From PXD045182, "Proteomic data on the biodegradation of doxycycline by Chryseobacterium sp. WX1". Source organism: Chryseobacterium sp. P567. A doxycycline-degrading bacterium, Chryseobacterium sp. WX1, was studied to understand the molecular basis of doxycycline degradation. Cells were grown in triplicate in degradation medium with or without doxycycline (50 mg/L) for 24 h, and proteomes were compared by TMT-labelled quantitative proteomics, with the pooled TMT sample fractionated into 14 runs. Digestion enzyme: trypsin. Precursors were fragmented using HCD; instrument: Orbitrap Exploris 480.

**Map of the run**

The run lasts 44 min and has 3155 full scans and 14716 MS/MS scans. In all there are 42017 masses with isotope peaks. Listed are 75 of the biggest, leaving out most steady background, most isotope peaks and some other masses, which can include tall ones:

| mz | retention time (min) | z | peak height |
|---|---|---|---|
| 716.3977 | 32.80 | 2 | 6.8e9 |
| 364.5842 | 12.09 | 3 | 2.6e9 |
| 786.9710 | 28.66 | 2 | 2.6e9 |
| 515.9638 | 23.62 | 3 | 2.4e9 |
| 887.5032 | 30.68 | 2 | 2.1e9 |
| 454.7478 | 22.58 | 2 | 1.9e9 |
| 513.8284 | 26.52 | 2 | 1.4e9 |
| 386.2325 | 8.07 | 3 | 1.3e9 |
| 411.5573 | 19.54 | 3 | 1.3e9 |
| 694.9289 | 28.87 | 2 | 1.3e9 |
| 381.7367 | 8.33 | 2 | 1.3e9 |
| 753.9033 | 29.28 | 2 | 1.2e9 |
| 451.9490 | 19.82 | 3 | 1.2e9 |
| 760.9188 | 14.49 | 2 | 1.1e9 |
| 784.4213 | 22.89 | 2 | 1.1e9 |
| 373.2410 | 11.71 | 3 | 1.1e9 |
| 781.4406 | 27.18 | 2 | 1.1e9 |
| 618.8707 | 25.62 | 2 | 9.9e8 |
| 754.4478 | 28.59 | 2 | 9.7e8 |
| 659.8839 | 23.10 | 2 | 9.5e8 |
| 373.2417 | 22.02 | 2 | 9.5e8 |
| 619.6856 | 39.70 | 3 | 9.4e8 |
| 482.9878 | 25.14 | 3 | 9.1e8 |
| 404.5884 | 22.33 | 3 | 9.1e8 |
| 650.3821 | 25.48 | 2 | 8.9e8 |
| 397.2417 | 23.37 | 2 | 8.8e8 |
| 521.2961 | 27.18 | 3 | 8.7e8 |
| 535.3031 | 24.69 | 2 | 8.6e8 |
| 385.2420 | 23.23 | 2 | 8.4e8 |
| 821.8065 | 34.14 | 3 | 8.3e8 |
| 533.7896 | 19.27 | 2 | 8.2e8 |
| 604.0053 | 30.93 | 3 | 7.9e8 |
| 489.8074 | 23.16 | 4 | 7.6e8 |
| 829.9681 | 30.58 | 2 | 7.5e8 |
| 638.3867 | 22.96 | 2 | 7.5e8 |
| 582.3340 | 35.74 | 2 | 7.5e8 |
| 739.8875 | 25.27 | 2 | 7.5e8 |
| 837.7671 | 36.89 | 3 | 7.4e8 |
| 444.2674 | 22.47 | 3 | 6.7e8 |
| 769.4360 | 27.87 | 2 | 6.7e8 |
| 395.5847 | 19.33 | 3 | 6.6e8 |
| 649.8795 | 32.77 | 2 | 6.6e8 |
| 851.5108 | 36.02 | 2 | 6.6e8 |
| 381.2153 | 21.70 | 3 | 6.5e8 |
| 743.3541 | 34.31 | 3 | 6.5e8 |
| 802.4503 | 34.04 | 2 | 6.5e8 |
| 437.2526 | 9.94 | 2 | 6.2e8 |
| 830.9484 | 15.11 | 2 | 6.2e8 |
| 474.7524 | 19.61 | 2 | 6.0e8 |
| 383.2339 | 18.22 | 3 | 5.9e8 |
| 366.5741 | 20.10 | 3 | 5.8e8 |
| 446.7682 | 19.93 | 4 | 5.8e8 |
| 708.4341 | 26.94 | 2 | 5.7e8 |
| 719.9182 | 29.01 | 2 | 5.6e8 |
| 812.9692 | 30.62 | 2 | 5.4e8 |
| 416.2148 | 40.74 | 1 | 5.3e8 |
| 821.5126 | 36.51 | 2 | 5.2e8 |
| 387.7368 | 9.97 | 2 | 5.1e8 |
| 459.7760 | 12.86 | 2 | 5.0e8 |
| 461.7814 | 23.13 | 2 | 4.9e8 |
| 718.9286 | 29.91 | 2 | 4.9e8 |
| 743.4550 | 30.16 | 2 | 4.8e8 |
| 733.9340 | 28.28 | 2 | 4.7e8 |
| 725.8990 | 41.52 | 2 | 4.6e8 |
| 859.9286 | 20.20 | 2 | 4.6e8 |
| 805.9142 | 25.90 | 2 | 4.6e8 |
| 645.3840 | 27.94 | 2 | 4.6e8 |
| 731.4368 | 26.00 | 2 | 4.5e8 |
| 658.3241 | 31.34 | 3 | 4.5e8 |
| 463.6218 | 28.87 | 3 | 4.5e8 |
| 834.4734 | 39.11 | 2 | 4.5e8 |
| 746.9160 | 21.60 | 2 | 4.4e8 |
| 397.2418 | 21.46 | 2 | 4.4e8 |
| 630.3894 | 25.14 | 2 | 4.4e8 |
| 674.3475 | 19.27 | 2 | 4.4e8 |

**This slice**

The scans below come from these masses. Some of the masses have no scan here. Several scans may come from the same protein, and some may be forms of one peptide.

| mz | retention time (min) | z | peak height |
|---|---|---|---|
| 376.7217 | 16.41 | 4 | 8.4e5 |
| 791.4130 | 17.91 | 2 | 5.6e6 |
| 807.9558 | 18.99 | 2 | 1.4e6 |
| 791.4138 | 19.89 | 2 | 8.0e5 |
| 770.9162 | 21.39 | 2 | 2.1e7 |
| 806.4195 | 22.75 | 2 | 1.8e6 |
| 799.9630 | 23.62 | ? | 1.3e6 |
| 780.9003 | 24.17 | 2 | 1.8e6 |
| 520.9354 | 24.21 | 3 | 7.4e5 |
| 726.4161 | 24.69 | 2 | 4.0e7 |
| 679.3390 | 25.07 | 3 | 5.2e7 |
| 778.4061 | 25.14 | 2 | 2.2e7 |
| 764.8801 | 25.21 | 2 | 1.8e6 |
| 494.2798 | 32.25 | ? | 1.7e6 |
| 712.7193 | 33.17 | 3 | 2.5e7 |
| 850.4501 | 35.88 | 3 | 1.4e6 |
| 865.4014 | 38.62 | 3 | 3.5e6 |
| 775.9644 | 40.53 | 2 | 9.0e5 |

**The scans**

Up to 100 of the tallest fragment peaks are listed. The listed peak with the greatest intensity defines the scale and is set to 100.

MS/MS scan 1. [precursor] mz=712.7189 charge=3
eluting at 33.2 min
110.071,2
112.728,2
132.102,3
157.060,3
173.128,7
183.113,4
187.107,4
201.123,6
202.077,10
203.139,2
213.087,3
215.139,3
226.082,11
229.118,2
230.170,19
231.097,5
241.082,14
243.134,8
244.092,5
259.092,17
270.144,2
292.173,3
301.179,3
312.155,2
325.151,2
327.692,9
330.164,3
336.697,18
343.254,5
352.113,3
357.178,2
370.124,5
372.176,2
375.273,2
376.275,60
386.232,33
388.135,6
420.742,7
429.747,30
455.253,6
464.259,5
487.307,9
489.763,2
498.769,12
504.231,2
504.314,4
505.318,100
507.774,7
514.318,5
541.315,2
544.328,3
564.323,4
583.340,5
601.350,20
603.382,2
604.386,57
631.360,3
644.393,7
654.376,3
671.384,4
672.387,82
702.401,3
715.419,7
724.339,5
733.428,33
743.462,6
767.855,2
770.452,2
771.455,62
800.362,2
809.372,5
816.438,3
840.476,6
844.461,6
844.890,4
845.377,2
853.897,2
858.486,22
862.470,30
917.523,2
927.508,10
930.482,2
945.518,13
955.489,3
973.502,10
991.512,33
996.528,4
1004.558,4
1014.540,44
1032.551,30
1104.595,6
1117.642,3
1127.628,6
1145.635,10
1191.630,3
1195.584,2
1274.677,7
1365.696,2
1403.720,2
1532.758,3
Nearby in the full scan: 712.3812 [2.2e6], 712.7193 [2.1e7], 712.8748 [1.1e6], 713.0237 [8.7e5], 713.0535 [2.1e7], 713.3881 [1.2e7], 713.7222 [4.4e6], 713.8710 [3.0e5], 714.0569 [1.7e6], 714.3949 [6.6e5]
Proposed peptides:
1) (tmt)-IGNSAVSSSIEEEVEK(tmt) (99%)
Source protein: a variant or close relative of Phosphomethylpyrimidine synthase (thiC, A0AAD1DWB7, Chryseobacterium indologenes)
Explained peaks:
376.275 y(1)
505.318 y(2)
604.386 y(3)
733.428 y(4)
862.470 y(5)
991.512 y(6)
1104.595 y(7)
1191.630 y(8)
1365.696 y(10)
343.254 b(1)
514.318 b(3)
601.350 b(4)
672.387 b(5)
771.455 b(6)
858.486 b(7)
945.518 b(8)
1032.551 b(9)
1145.635 b(10)
1274.677 b(11)
1403.720 b(12)
1532.758 b(13)
487.307 y(2)-H2O
715.419 y(4)-H2O
844.461 y(5)-H2O
973.502 y(6)-H2O
583.340 b(4)-H2O
654.376 b(5)-H2O
840.476 b(7)-H2O
927.508 b(8)-H2O
1014.540 b(9)-H2O
1127.628 b(10)-H2O
644.393 a(5)
743.462 a(6)
917.523 a(8)
1004.558 a(9)
1117.642 a(10)
173.128 int(SI-CO)
183.113 int(SI-H2O)
187.107 int(VS)
201.123 int(SI)
215.139 int(IE-CO)
229.118 int(EV)
231.097 int(EE-CO)
241.082 int(EE-H2O)
243.134 int(IE)
259.092 int(EE)
312.155 int(SIE-H2O)
330.164 int(SIE)
370.124 int(EEE-H2O)
372.176 int(IEE)
388.135 int(EEE)
230.170 cleaved tag

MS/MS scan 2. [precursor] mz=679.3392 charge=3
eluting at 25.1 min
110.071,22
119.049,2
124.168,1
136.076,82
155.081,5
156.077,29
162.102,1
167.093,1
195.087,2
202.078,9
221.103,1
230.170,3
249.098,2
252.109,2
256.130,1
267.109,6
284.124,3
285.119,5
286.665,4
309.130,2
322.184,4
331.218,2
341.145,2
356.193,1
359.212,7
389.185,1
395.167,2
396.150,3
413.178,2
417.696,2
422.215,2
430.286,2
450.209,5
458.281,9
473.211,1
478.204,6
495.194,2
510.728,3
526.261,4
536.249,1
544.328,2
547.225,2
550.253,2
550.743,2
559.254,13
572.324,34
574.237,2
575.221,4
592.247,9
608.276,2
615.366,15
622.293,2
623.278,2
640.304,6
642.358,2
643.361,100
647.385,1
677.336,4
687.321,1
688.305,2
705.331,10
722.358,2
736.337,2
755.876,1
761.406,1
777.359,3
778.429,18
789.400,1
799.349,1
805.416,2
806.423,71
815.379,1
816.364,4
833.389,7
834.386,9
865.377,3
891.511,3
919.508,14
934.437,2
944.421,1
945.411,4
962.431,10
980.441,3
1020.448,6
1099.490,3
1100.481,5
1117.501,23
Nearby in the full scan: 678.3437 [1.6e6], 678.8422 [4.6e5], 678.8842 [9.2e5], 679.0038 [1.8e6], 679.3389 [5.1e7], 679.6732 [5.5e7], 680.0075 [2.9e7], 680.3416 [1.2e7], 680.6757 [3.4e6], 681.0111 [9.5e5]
Proposed peptides:
1) (tmt)-EVNAYIPGEGHNLQEH (99%)
Source protein: Small ribosomal subunit protein uS12 (rpsL, A0A0N1KSB0, Chryseobacterium indologenes)
Explained peaks:
156.077 y(1)
285.119 y(2)
413.178 y(3)
526.261 y(4)
640.304 y(5)
777.359 y(6)
389.185 y(6)²⁺
834.386 y(7)
417.696 y(7)²⁺
1020.448 y(9)
510.728 y(9)²⁺
1117.501 y(10)
559.254 y(10)²⁺
359.212 b(1)
458.281 b(2)
572.324 b(3)
643.361 b(4)
806.423 b(5)
919.508 b(6)
755.876 b(12)²⁺
267.109 y(2)-H2O
395.167 y(3)-H2O
396.150 y(3)-NH3
622.293 y(5)-H2O
623.278 y(5)-NH3
945.411 y(8)-H2O
473.211 y(8)-H2O²⁺
1099.490 y(10)-H2O
1100.481 y(10)-NH3
550.253 y(10)-H2O²⁺
550.743 y(10)-NH3²⁺
789.400 b(5)-NH3
331.218 a(1)
430.286 a(2)
544.328 a(3)
615.366 a(4)
778.429 a(5)
891.511 a(6)
155.081 int(PG)
167.093 int(GH-CO)
195.087 int(GH)
252.109 int(HN)
284.124 int(PGE)
309.130 int(GHN)
341.145 int(PGEG)
356.193 int(NLQ)
422.215 int(GHNL)
478.204 int(PGEGH)
592.247 int(PGEGHN)
110.071 imm. H
136.076 imm. Y
230.170 cleaved tag

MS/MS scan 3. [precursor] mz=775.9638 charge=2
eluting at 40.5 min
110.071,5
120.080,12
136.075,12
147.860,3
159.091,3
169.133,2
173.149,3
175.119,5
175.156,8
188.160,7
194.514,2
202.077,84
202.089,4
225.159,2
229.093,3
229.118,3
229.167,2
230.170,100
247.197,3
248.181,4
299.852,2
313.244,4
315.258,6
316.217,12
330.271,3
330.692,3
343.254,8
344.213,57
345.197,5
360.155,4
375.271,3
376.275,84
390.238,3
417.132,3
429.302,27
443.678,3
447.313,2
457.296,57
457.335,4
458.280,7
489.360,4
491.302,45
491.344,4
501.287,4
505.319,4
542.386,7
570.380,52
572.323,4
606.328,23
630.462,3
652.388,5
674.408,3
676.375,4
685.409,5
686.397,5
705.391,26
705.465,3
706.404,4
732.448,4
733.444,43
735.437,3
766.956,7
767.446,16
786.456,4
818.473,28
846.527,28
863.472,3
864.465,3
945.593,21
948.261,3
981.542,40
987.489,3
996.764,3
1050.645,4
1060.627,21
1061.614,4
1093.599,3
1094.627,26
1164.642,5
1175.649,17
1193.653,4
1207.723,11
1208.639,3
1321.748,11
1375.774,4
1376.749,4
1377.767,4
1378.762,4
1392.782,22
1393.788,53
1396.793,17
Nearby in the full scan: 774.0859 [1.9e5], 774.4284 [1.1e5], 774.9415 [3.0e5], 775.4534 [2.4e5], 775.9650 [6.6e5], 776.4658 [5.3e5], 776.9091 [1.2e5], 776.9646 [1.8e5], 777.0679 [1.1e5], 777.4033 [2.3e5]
Proposed peptides:
1) (tmt)-NILYLVDDK(tmt) (99%)
Source protein: Transcription-repair-coupling factor (mfd, A0A411DR78, Chryseobacterium indologenes)
Explained peaks:
376.275 y(1)
491.302 y(2)
606.328 y(3)
705.391 y(4)
818.473 y(5)
981.542 y(6)
1094.627 y(7)
344.213 b(1)
457.296 b(2)
570.380 b(3)
733.444 b(4)
846.527 b(5)
945.593 b(6)
1060.627 b(7)
1175.649 b(8)
316.217 a(1)
429.302 a(2)
542.386 a(3)
766.956 parent-H2O²⁺
767.446 parent-NH3²⁺
390.238 int(ILY)
136.075 imm. Y
230.170 cleaved tag

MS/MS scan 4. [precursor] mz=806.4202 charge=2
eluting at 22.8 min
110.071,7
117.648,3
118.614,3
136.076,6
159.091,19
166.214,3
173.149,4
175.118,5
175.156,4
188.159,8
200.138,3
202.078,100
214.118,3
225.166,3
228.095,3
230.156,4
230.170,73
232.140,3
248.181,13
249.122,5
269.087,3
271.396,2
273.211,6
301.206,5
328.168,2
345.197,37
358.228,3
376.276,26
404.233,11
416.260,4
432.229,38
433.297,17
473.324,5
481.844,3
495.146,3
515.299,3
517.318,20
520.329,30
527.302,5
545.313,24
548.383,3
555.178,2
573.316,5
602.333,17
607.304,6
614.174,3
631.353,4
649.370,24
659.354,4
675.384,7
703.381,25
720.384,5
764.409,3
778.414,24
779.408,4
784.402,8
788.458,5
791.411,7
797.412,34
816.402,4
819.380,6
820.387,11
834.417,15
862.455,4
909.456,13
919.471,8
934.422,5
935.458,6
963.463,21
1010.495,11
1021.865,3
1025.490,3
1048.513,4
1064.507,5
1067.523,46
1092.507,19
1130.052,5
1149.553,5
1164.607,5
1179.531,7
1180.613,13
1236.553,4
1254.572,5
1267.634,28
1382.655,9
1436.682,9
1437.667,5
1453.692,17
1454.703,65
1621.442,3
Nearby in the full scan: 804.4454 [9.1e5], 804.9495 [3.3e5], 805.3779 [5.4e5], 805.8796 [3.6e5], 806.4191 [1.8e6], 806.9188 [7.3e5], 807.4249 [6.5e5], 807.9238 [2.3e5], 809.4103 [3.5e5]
Proposed peptides:
1) (tmt)-DSIGTMEQ(deam)SGK(tmt) (99%)
Source protein: Cytochrome c oxidase accessory protein CcoG (ccoG, A0AAD0YWJ2, Chryseobacterium indologenes)
Explained peaks:
376.276 y(1)
433.297 y(2)
520.329 y(3)
649.370 y(4)
778.414 y(5)
909.456 y(6)
1010.495 y(7)
1067.523 y(8)
1180.613 y(9)
1267.634 y(10)
345.197 b(1)
432.229 b(2)
545.313 b(3)
602.333 b(4)
703.381 b(5)
834.417 b(6)
963.463 b(7)
1092.507 b(8)
1179.531 b(9)
1236.553 b(10)
527.302 b(3)-H2O
404.233 a(2)
517.318 a(3)
675.384 a(5)
1064.507 a(8)
797.412 parent-H2O²⁺
230.170 cleaved tag

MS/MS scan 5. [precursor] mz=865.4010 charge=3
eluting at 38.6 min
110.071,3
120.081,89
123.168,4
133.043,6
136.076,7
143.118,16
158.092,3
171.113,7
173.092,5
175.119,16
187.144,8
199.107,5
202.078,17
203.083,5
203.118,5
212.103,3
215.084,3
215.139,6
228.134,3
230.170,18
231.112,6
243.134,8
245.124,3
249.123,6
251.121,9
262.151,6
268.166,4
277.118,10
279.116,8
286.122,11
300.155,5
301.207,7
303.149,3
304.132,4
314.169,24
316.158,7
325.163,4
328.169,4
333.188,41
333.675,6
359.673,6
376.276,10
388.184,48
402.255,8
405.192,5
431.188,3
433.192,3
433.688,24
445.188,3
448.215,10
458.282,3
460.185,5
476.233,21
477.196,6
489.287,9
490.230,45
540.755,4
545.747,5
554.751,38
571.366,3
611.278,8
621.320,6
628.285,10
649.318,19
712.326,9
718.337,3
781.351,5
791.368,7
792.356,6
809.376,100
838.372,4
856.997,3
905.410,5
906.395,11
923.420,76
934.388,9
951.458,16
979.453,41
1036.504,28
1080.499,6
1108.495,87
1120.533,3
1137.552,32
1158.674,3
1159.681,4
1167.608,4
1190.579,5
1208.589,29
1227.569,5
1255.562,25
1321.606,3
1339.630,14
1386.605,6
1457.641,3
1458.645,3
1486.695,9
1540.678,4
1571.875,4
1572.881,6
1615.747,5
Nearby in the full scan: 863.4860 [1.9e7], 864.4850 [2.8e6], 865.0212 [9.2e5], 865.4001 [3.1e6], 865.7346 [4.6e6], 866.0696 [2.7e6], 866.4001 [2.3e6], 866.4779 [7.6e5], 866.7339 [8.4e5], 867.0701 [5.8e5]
Proposed peptides:
1) (tmt)-ATSC(cam)C(cam)GIEFMATLNPTYDASR (99%)
Source protein: NADH-quinone oxidoreductase subunit B (nuoB, A0A0N0ZV60, Chryseobacterium indologenes)
Explained peaks:
175.119 y(1)
262.151 y(2)
333.188 y(3)
448.215 y(4)
611.278 y(5)
712.326 y(6)
809.376 y(7)
405.192 y(7)²⁺
923.420 y(8)
1036.504 y(9)
1137.552 y(10)
1208.589 y(11)
1339.630 y(12)
1486.695 y(13)
1615.747 y(14)
301.207 b(1)
402.255 b(2)
489.287 b(3)
649.318 b(4)
979.453 b(7)
1108.495 b(8)
1255.562 b(9)
1386.605 b(10)
1457.641 b(11)
158.092 y(1)-NH3
245.124 y(2)-NH3
316.158 y(3)-NH3
431.188 y(4)-NH3
791.368 y(7)-H2O
792.356 y(7)-NH3
905.410 y(8)-H2O
906.395 y(8)-NH3
1120.533 y(10)-NH3
1190.579 y(11)-H2O
1540.678 b(12)-H2O
621.320 a(4)
951.458 a(7)
1080.499 a(8)
1227.569 a(9)
143.118 int(GI-CO)
171.113 int(GI)
173.092 int(AT)
187.144 int(TL-CO)
199.107 int(PT)
203.083 int(MA)
212.103 int(NP)
215.139 int(TL)
228.134 int(LN)
243.134 int(IE)
249.123 int(EF-CO)
251.121 int(FM-CO)
277.118 int(EF)
279.116 int(FM)
286.122 int(MAT-H2O)
300.155 int(GIE)
304.132 int(MAT)
460.185 int(C(cam)GIE)
477.196 int(PTYD)
120.081 imm. F
133.043 imm. C(cam)
136.076 imm. Y
230.170 cleaved tag
1458.645 b(11) isotope

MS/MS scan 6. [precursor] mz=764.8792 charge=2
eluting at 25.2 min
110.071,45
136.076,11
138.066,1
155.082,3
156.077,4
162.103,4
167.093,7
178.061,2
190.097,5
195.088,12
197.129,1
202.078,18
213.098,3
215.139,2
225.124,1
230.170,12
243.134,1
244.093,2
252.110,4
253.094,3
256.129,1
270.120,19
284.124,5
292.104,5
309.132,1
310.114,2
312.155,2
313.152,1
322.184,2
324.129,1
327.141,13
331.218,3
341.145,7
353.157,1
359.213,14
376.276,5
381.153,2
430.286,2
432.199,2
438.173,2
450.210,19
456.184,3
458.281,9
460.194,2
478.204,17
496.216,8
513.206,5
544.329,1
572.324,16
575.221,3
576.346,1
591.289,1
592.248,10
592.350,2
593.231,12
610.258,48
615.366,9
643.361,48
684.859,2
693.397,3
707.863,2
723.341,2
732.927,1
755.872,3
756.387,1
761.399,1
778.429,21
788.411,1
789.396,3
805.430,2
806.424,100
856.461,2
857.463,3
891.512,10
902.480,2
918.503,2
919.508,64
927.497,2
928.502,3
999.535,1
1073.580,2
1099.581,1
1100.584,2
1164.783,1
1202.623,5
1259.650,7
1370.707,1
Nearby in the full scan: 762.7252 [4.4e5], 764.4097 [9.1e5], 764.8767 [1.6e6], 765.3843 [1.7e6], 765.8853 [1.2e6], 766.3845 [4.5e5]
Against scan 2, this peptide measures about 507.25 Da lighter. The peaks in common include that scan's b(1), b(2), b(3), b(4), b(5) and b(6). Shifted by that mass: that scan's y(7) to 327.141 (y(3) here), y(9) to 513.206 (y(5) here), y(10) to 610.258 (y(6) here).
Proposed peptides:
1) (tmt)-EVNAYIPGEGHN (90%)
Source protein: Small ribosomal subunit protein uS12 (rpsL, A0A0N1KSB0, Chryseobacterium indologenes)
Explained peaks:
270.120 y(2)
327.141 y(3)
456.184 y(4)
513.206 y(5)
610.258 y(6)
723.341 y(7)
359.213 b(1)
458.281 b(2)
572.324 b(3)
643.361 b(4)
806.424 b(5)
919.508 b(6)
1073.580 b(8)
1202.623 b(9)
1259.650 b(10)
252.110 y(2)-H2O
253.094 y(2)-NH3
309.132 y(3)-H2O
310.114 y(3)-NH3
438.173 y(4)-H2O
592.248 y(6)-H2O
593.231 y(6)-NH3
788.411 b(5)-H2O
789.396 b(5)-NH3
902.480 b(6)-NH3
999.535 b(7)-NH3
331.218 a(1)
430.286 a(2)
544.329 a(3)
615.366 a(4)
778.429 a(5)
891.512 a(6)
755.872 parent-H2O²⁺
155.082 int(PG)
167.093 int(GH-CO)
195.088 int(GH)
244.093 int(GEG)
284.124 int(PGE)
324.129 int(EGH)
341.145 int(PGEG)
381.153 int(GEGH)
478.204 int(PGEGH)
110.071 imm. H
136.076 imm. Y
230.170 cleaved tag

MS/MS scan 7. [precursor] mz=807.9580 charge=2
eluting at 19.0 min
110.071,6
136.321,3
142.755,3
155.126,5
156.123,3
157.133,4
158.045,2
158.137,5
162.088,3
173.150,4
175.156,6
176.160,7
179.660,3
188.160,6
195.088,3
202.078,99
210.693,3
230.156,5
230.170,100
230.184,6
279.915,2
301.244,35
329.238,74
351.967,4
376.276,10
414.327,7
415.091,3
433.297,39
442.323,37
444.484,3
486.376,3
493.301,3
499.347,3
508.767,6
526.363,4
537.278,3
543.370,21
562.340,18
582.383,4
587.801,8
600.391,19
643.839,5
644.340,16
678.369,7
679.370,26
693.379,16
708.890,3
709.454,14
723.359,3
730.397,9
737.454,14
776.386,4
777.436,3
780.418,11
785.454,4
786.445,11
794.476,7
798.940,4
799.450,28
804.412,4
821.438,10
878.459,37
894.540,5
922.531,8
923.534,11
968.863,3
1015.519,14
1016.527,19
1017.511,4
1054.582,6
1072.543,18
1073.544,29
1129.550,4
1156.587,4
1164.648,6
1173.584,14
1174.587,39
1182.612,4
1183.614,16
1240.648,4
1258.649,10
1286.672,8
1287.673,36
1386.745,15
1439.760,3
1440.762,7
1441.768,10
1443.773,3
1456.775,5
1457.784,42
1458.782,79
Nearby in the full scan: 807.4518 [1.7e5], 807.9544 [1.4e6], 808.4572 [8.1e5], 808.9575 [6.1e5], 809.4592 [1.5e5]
Proposed peptides:
1) (tmt)-VITGHGQMEGK(tmt) (99%)
Source protein: Transcription-repair-coupling factor (mfd, A0A411DR78, Chryseobacterium indologenes)
Explained peaks:
376.276 y(1)
433.297 y(2)
562.340 y(3)
693.379 y(4)
821.438 y(5)
878.459 y(6)
1015.519 y(7)
1072.543 y(8)
1173.584 y(9)
1286.672 y(10)
643.839 y(10)²⁺
329.238 b(1)
442.323 b(2)
543.370 b(3)
600.391 b(4)
737.454 b(5)
794.476 b(6)
922.531 b(7)
1182.612 b(9)
804.412 y(5)-NH3
582.383 b(4)-H2O
301.244 a(1)
414.327 a(2)
709.454 a(5)
894.540 a(7)
799.450 parent-NH3²⁺
110.071 imm. H
230.170 cleaved tag

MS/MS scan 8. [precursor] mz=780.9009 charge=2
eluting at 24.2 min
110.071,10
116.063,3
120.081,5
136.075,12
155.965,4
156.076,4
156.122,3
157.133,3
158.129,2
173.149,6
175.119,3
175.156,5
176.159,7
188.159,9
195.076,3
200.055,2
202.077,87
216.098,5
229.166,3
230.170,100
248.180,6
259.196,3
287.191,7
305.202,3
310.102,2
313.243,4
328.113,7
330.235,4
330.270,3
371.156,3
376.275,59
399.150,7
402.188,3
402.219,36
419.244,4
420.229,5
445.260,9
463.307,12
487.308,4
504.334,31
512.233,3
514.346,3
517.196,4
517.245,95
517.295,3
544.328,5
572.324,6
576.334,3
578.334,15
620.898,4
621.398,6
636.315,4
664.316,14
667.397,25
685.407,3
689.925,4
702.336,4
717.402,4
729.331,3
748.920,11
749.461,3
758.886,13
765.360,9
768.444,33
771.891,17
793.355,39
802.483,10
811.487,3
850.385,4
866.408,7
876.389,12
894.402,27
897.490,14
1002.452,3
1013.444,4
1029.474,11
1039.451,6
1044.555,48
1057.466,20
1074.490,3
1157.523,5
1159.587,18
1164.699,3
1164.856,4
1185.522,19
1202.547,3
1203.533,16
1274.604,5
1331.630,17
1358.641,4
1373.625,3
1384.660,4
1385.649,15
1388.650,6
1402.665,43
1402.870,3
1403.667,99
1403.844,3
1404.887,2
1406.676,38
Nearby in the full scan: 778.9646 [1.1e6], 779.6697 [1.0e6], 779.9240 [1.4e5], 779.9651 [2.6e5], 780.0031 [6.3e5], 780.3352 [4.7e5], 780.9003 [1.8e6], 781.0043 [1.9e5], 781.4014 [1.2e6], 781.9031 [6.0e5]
Proposed peptides:
1) (tmt)-GDDFETYQK(tmt) (99%)
Source protein: Prevent-host-death protein (EU348_00995, A0A411DHI6, Chryseobacterium indologenes)
Explained peaks:
376.275 y(1)
504.334 y(2)
667.397 y(3)
768.444 y(4)
897.490 y(5)
1044.555 y(6)
1159.587 y(7)
1274.604 y(8)
287.191 b(1)
402.219 b(2)
517.245 b(3)
664.316 b(4)
793.355 b(5)
894.402 b(6)
1057.466 b(7)
1185.522 b(8)
487.308 y(2)-NH3
876.389 b(6)-H2O
1039.451 b(7)-H2O
259.196 a(1)
636.315 a(4)
765.360 a(5)
866.408 a(6)
1029.474 a(7)
1157.523 a(8)
771.891 parent-H2O²⁺
120.081 imm. F
136.075 imm. Y
230.170 cleaved tag

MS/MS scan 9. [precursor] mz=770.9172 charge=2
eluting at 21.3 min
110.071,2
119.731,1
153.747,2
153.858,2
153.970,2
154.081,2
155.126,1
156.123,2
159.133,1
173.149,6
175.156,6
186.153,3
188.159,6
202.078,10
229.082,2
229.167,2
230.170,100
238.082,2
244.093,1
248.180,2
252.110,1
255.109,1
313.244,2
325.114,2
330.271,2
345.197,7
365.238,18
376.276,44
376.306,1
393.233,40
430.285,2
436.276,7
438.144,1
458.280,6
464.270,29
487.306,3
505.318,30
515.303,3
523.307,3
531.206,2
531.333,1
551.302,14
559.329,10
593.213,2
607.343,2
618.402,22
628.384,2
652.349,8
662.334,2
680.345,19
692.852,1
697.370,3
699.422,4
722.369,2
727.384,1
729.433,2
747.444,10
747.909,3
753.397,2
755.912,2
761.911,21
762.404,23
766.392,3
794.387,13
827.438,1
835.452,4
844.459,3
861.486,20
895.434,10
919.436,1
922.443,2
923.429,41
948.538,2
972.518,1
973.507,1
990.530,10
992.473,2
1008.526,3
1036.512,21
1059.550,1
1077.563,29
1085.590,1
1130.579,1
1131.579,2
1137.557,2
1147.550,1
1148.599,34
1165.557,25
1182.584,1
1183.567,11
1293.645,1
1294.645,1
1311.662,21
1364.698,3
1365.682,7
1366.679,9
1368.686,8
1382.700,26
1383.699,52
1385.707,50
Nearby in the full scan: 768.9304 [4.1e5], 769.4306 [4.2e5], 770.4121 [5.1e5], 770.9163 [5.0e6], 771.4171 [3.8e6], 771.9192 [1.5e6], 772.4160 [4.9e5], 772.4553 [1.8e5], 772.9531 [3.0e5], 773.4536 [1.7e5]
Proposed peptides:
1) (tmt)-YASENEIEK(tmt) (99%)
Source protein: Cytochrome c oxidase accessory protein CcoG (ccoG, A0AAD0YWJ2, Chryseobacterium indologenes)
Explained peaks:
376.276 y(1)
505.318 y(2)
618.402 y(3)
747.444 y(4)
861.486 y(5)
990.530 y(6)
1077.563 y(7)
1148.599 y(8)
393.233 b(1)
464.270 b(2)
551.302 b(3)
680.345 b(4)
794.387 b(5)
923.429 b(6)
1036.512 b(7)
1165.557 b(8)
487.306 y(2)-H2O
729.433 y(4)-H2O
844.459 y(5)-NH3
972.518 y(6)-H2O
973.507 y(6)-NH3
1059.550 y(7)-H2O
1130.579 y(8)-H2O
1131.579 y(8)-NH3
662.334 b(4)-H2O
1147.550 b(8)-H2O
365.238 a(1)
436.276 a(2)
523.307 a(3)
652.349 a(4)
766.392 a(5)
895.434 a(6)
1137.557 a(8)
761.911 parent-H2O²⁺
762.404 parent-NH3²⁺
244.093 int(EN)
230.170 cleaved tag

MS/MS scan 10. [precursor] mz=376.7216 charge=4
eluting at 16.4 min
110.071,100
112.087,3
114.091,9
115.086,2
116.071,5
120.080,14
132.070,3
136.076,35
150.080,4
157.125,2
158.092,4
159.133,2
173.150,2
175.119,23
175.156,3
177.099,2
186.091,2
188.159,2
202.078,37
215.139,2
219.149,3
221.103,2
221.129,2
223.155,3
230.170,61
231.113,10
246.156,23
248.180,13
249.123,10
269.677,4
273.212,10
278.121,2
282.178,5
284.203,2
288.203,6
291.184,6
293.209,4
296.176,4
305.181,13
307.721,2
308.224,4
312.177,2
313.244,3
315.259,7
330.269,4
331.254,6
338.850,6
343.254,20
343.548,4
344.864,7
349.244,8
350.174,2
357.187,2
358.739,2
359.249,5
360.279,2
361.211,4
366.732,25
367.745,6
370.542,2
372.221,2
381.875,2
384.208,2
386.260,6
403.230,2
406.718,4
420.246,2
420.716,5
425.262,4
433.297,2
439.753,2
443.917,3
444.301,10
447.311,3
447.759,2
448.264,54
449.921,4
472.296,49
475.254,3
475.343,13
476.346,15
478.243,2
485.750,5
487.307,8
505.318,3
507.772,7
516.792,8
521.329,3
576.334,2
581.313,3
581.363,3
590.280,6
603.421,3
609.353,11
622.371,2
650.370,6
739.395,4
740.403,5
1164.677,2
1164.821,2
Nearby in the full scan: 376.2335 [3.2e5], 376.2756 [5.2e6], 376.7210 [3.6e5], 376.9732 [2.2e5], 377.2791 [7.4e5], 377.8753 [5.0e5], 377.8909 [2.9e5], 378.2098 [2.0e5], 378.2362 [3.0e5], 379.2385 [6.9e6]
Proposed peptides:
1) (tmt)-LEHYK(tmt)EAR (80%)
2) another sequence or form (20%)
Source protein: Malate synthase (aceB, A0A411DK20, Chryseobacterium indologenes), if the peptide is right
Explained peaks:
175.119 y(1)
246.156 y(2)
366.732 y(4)²⁺
448.264 y(5)²⁺
516.792 y(6)²⁺
344.864 y(6)³⁺
581.313 y(7)²⁺
343.254 b(1)
472.296 b(2)
609.353 b(3)
305.181 b(3)²⁺
420.246 b(6)³⁺
158.092 y(1)-NH3
357.187 y(3)-H2O
439.753 y(5)-NH3²⁺
296.176 b(3)-H2O²⁺
315.259 a(1)
444.301 a(2)
581.363 a(3)
372.221 parent-H2O⁴⁺
487.307 int(K(tmt)E)
521.329 int(YK(tmt))
650.370 int(YK(tmt)E)
110.071 imm. H
112.087 imm. R-NH3
136.076 imm. Y
230.170 cleaved tag

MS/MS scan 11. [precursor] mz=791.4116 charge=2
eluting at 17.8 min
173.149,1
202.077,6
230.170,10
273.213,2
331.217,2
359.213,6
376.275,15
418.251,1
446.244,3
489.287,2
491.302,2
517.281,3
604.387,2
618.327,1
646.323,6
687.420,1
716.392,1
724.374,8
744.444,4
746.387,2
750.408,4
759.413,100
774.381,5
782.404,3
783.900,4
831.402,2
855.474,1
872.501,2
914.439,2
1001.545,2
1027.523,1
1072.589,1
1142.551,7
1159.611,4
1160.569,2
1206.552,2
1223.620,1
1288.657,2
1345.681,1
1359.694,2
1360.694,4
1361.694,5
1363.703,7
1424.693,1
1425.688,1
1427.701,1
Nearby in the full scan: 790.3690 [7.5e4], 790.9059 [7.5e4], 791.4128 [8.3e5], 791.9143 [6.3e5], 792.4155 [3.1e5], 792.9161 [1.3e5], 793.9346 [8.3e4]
Proposed peptides:
1) (tmt)-ESAEQGM(ox)LDK(tmt) (99%)
Source protein: a variant or close relative of Phosphomethylpyrimidine synthase (thiC, A0AAD1DWB7, Chryseobacterium indologenes)
Explained peaks:
376.275 y(1)
491.302 y(2)
604.387 y(3)
1223.620 y(9)
359.213 b(1)
446.244 b(2)
517.281 b(3)
646.323 b(4)
774.381 b(5)
831.402 b(6)
1206.552 b(9)
687.420 y(4)-CH4SO
744.444 y(5)-CH4SO
872.501 y(6)-CH4SO
1001.545 y(7)-CH4SO
1072.589 y(8)-CH4SO
1159.611 y(9)-CH4SO
914.439 b(7)-CH4SO
1027.523 b(8)-CH4SO
1142.551 b(9)-CH4SO
331.217 a(1)
418.251 a(2)
489.287 a(3)
618.327 a(4)
746.387 a(5)
759.413 parent-CH4SO²⁺
782.404 parent-H2O²⁺
230.170 cleaved tag

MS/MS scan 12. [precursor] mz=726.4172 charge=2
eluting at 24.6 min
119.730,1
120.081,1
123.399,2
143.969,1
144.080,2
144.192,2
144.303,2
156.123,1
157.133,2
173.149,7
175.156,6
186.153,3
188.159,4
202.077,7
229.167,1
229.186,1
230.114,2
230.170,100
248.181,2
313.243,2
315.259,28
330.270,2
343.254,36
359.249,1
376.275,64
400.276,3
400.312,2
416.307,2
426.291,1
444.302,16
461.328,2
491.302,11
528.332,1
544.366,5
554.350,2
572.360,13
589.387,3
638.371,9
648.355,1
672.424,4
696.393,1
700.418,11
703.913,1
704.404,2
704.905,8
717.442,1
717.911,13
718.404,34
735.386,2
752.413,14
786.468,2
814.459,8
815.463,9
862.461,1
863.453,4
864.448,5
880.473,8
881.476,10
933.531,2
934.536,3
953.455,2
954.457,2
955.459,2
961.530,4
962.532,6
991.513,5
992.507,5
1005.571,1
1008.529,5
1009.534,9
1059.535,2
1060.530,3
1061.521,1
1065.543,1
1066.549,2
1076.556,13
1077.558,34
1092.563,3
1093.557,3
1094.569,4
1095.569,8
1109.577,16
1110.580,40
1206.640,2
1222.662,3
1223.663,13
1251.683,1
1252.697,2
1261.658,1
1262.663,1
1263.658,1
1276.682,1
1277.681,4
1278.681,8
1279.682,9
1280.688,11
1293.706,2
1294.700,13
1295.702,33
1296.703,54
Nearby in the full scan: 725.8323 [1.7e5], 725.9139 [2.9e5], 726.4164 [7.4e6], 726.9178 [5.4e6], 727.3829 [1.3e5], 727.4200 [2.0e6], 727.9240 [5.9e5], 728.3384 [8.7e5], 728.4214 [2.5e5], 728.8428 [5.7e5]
Proposed peptides:
1) (tmt)-ITQQNFDK(tmt) (99%)
Source protein: Malate synthase (aceB, A0A411DK20, Chryseobacterium indologenes)
Explained peaks:
376.275 y(1)
491.302 y(2)
638.371 y(3)
752.413 y(4)
880.473 y(5)
1008.529 y(6)
1109.577 y(7)
343.254 b(1)
444.302 b(2)
572.360 b(3)
700.418 b(4)
814.459 b(5)
961.530 b(6)
1076.556 b(7)
359.249 y(1)-NH3
735.386 y(4)-NH3
862.461 y(5)-H2O
863.453 y(5)-NH3
991.513 y(6)-NH3
426.291 b(2)-H2O
554.350 b(3)-H2O
1059.535 b(7)-NH3
315.259 a(1)
416.307 a(2)
544.366 a(3)
672.424 a(4)
786.468 a(5)
933.531 a(6)
120.081 imm. F
230.170 cleaved tag

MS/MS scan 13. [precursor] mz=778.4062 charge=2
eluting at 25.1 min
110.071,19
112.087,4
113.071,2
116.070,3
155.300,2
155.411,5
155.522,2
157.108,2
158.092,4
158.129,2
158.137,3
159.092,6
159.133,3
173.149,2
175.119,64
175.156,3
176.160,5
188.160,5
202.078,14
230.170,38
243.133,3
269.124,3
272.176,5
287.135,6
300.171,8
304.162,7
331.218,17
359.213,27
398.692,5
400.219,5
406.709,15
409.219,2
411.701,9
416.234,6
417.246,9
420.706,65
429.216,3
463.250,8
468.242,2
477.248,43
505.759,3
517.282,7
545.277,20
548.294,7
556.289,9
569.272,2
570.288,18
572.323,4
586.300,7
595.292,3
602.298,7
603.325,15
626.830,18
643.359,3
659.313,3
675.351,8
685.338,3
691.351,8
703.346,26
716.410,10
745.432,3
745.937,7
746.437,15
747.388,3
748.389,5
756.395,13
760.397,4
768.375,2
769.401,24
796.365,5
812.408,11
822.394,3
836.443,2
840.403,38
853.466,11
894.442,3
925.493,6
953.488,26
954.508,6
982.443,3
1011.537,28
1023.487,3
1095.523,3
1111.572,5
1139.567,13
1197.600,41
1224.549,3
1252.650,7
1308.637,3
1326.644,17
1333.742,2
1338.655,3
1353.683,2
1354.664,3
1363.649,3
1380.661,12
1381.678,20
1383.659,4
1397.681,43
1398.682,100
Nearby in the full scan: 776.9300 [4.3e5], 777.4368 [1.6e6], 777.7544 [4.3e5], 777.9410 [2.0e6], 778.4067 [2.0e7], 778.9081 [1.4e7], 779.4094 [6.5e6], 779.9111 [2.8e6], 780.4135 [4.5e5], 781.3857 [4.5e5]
Proposed peptides:
1) (tmt)-EGEGTHLWLER (99%)
Source protein: cytochrome-c oxidase (ccoN, A0A411DP13, Chryseobacterium indologenes)
Explained peaks:
175.119 y(1)
304.162 y(2)
417.246 y(3)
603.325 y(4)
716.410 y(5)
853.466 y(6)
954.508 y(7)
1011.537 y(8)
1197.600 y(10)
359.213 b(1)
416.234 b(2)
545.277 b(3)
602.298 b(4)
703.346 b(5)
840.403 b(6)
420.706 b(6)²⁺
953.488 b(7)
477.248 b(7)²⁺
1139.567 b(8)
570.288 b(8)²⁺
1252.650 b(9)
626.830 b(9)²⁺
691.351 b(10)²⁺
157.108 y(1)-H2O
158.092 y(1)-NH3
287.135 y(2)-NH3
400.219 y(3)-NH3
586.300 y(4)-NH3
836.443 y(6)-NH3
685.338 b(5)-H2O
822.394 b(6)-H2O
411.701 b(6)-H2O²⁺
468.242 b(7)-H2O²⁺
331.218 a(1)
517.282 a(3)
675.351 a(5)
812.408 a(6)
925.493 a(7)
1111.572 a(8)
769.401 parent-H2O²⁺
243.133 int(LE)
272.176 int(LW-CO)
300.171 int(LW)
409.219 int(GTHL)
429.216 int(WLE)
110.071 imm. H
112.087 imm. R-NH3
159.092 imm. W
230.170 cleaved tag

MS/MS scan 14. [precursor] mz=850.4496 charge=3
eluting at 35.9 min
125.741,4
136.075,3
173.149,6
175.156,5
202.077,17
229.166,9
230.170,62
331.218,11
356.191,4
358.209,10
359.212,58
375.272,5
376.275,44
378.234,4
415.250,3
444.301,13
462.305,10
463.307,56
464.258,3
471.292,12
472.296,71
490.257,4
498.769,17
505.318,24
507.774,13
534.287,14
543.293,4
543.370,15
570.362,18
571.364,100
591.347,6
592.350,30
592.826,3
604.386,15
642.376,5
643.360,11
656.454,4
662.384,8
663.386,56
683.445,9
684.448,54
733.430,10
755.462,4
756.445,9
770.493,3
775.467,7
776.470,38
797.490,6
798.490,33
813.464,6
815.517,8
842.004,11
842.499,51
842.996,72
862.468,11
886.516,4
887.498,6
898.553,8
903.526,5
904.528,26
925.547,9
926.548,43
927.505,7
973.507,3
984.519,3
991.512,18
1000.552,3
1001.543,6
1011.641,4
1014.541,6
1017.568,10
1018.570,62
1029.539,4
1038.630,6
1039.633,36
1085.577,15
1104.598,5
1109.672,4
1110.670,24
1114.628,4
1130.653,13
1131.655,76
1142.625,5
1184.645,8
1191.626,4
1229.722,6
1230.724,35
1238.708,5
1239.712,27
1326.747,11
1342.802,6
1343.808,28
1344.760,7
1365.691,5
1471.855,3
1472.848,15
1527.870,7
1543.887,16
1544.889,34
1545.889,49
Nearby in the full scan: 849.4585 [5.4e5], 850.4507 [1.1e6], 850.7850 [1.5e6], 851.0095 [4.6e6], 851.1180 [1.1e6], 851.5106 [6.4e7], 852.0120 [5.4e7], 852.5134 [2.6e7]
Proposed peptides:
1) (tmt)-INAN(deam)IGNSAVSSSIEEEVEK(tmt) (45%)
2) (tmt)-IN(deam)ANIGNSAVSSSIEEEVEK(tmt) (40%)
3) another sequence or form (15%)
Source protein: a variant or close relative of Phosphomethylpyrimidine synthase (thiC, A0AAD1DWB7, Chryseobacterium indologenes)
Explained peaks, taking the likeliest candidate:
376.275 y(1)
505.318 y(2)
604.386 y(3)
733.430 y(4)
862.468 y(5)
991.512 y(6)
1104.598 y(7)
1191.626 y(8)
1365.691 y(10)
643.360 b(4)
756.445 b(5)
813.464 b(6)
927.505 b(7)
1014.541 b(8)
1085.577 b(9)
1184.645 b(10)
358.209 y(4)-H2O²⁺
973.507 y(6)-H2O
230.170 cleaved tag

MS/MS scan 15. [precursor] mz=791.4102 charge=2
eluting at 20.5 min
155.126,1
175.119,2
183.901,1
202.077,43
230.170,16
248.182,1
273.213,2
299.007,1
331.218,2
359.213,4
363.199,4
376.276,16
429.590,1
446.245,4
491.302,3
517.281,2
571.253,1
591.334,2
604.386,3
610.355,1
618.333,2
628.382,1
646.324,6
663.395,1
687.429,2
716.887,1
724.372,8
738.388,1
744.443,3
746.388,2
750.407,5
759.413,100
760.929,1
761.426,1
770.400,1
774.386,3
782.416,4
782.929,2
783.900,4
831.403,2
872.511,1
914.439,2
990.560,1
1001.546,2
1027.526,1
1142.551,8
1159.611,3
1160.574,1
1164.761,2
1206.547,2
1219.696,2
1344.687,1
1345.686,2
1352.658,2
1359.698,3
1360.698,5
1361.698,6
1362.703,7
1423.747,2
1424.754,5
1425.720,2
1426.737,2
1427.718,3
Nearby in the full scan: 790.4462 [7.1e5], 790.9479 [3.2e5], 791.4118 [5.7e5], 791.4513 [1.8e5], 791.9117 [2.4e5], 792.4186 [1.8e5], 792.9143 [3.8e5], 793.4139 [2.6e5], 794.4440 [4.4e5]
The same precursor as scan 11, but 3 min later. The peaks in common include scan 11's b(3), b(4), b(5), b(6), b(9), y(1), y(2) and y(3).
Proposed peptides:
1) (tmt)-ESAEQGM(ox)LDK(tmt) (99%)
Source protein: a variant or close relative of Phosphomethylpyrimidine synthase (thiC, A0AAD1DWB7, Chryseobacterium indologenes)
Explained peaks:
376.276 y(1)
491.302 y(2)
604.386 y(3)
359.213 b(1)
446.245 b(2)
517.281 b(3)
646.324 b(4)
774.386 b(5)
831.403 b(6)
1206.547 b(9)
744.443 y(5)-CH4SO
1001.546 y(7)-CH4SO
1159.611 y(9)-CH4SO
914.439 b(7)-CH4SO
1027.526 b(8)-CH4SO
1142.551 b(9)-CH4SO
331.218 a(1)
618.333 a(4)
746.388 a(5)
759.413 parent-CH4SO²⁺
230.170 cleaved tag

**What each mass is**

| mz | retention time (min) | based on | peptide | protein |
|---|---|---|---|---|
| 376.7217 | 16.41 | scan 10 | (tmt)-LEHYK(tmt)EAR (uncertain) | aceB, if the peptide is right |
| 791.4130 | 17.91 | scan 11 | (tmt)-ESAEQGM(ox)LDK(tmt) | a variant or close relative of thiC |
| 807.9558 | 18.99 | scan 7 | (tmt)-VITGHGQMEGK(tmt) | mfd |
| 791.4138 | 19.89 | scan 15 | (tmt)-ESAEQGM(ox)LDK(tmt) | a variant or close relative of thiC |
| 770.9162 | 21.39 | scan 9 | (tmt)-YASENEIEK(tmt) | ccoG |
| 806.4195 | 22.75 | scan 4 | (tmt)-DSIGTMEQ(deam)SGK(tmt) | ccoG |
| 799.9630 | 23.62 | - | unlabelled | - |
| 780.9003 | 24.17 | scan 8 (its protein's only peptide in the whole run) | (tmt)-GDDFETYQK(tmt) | Prevent-host-death protein (A0A411DHI6) (rests on one peptide) |
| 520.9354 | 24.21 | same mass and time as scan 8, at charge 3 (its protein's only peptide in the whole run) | (tmt)-GDDFETYQK(tmt) | Prevent-host-death protein (A0A411DHI6) (rests on one peptide) |
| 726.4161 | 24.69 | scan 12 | (tmt)-ITQQNFDK(tmt) | aceB |
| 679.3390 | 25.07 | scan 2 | (tmt)-EVNAYIPGEGHNLQEH | rpsL |
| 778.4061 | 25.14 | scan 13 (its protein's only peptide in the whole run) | (tmt)-EGEGTHLWLER | ccoN (rests on one peptide) |
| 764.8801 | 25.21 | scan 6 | (tmt)-EVNAYIPGEGHN | rpsL |
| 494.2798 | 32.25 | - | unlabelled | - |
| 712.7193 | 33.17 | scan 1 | (tmt)-IGNSAVSSSIEEEVEK(tmt) | a variant or close relative of thiC |
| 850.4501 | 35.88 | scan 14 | (tmt)-INAN(deam)IGNSAVSSSIEEEVEK(tmt) (site uncertain) | a variant or close relative of thiC |
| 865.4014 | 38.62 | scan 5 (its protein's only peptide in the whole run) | (tmt)-ATSC(cam)C(cam)GIEFMATLNPTYDASR | nuoB (rests on one peptide) |
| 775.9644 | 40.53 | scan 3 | (tmt)-NILYLVDDK(tmt) | mfd |

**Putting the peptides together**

- Scans 1, 11, 14 and 15: 3 peptides of Phosphomethylpyrimidine synthase (thiC, A0AAD1DWB7, Chryseobacterium indologenes) or of its close relatives.
- Scans 2 and 6: 2 peptides of Small ribosomal subunit protein uS12 (rpsL, A0A0N1KSB0, Chryseobacterium indologenes). These scans cover residues 62-77 of its 137 residues.
- Scans 3 and 7: 2 peptides of Transcription-repair-coupling factor (mfd, A0A411DR78, Chryseobacterium indologenes). These scans cover residues 57-65 and 796-806 of its 1122 residues.
- Scans 4 and 9: 2 peptides of Cytochrome c oxidase accessory protein CcoG (ccoG, A0AAD0YWJ2, Chryseobacterium indologenes). These scans cover residues 24-34 and 330-338 of its 484 residues.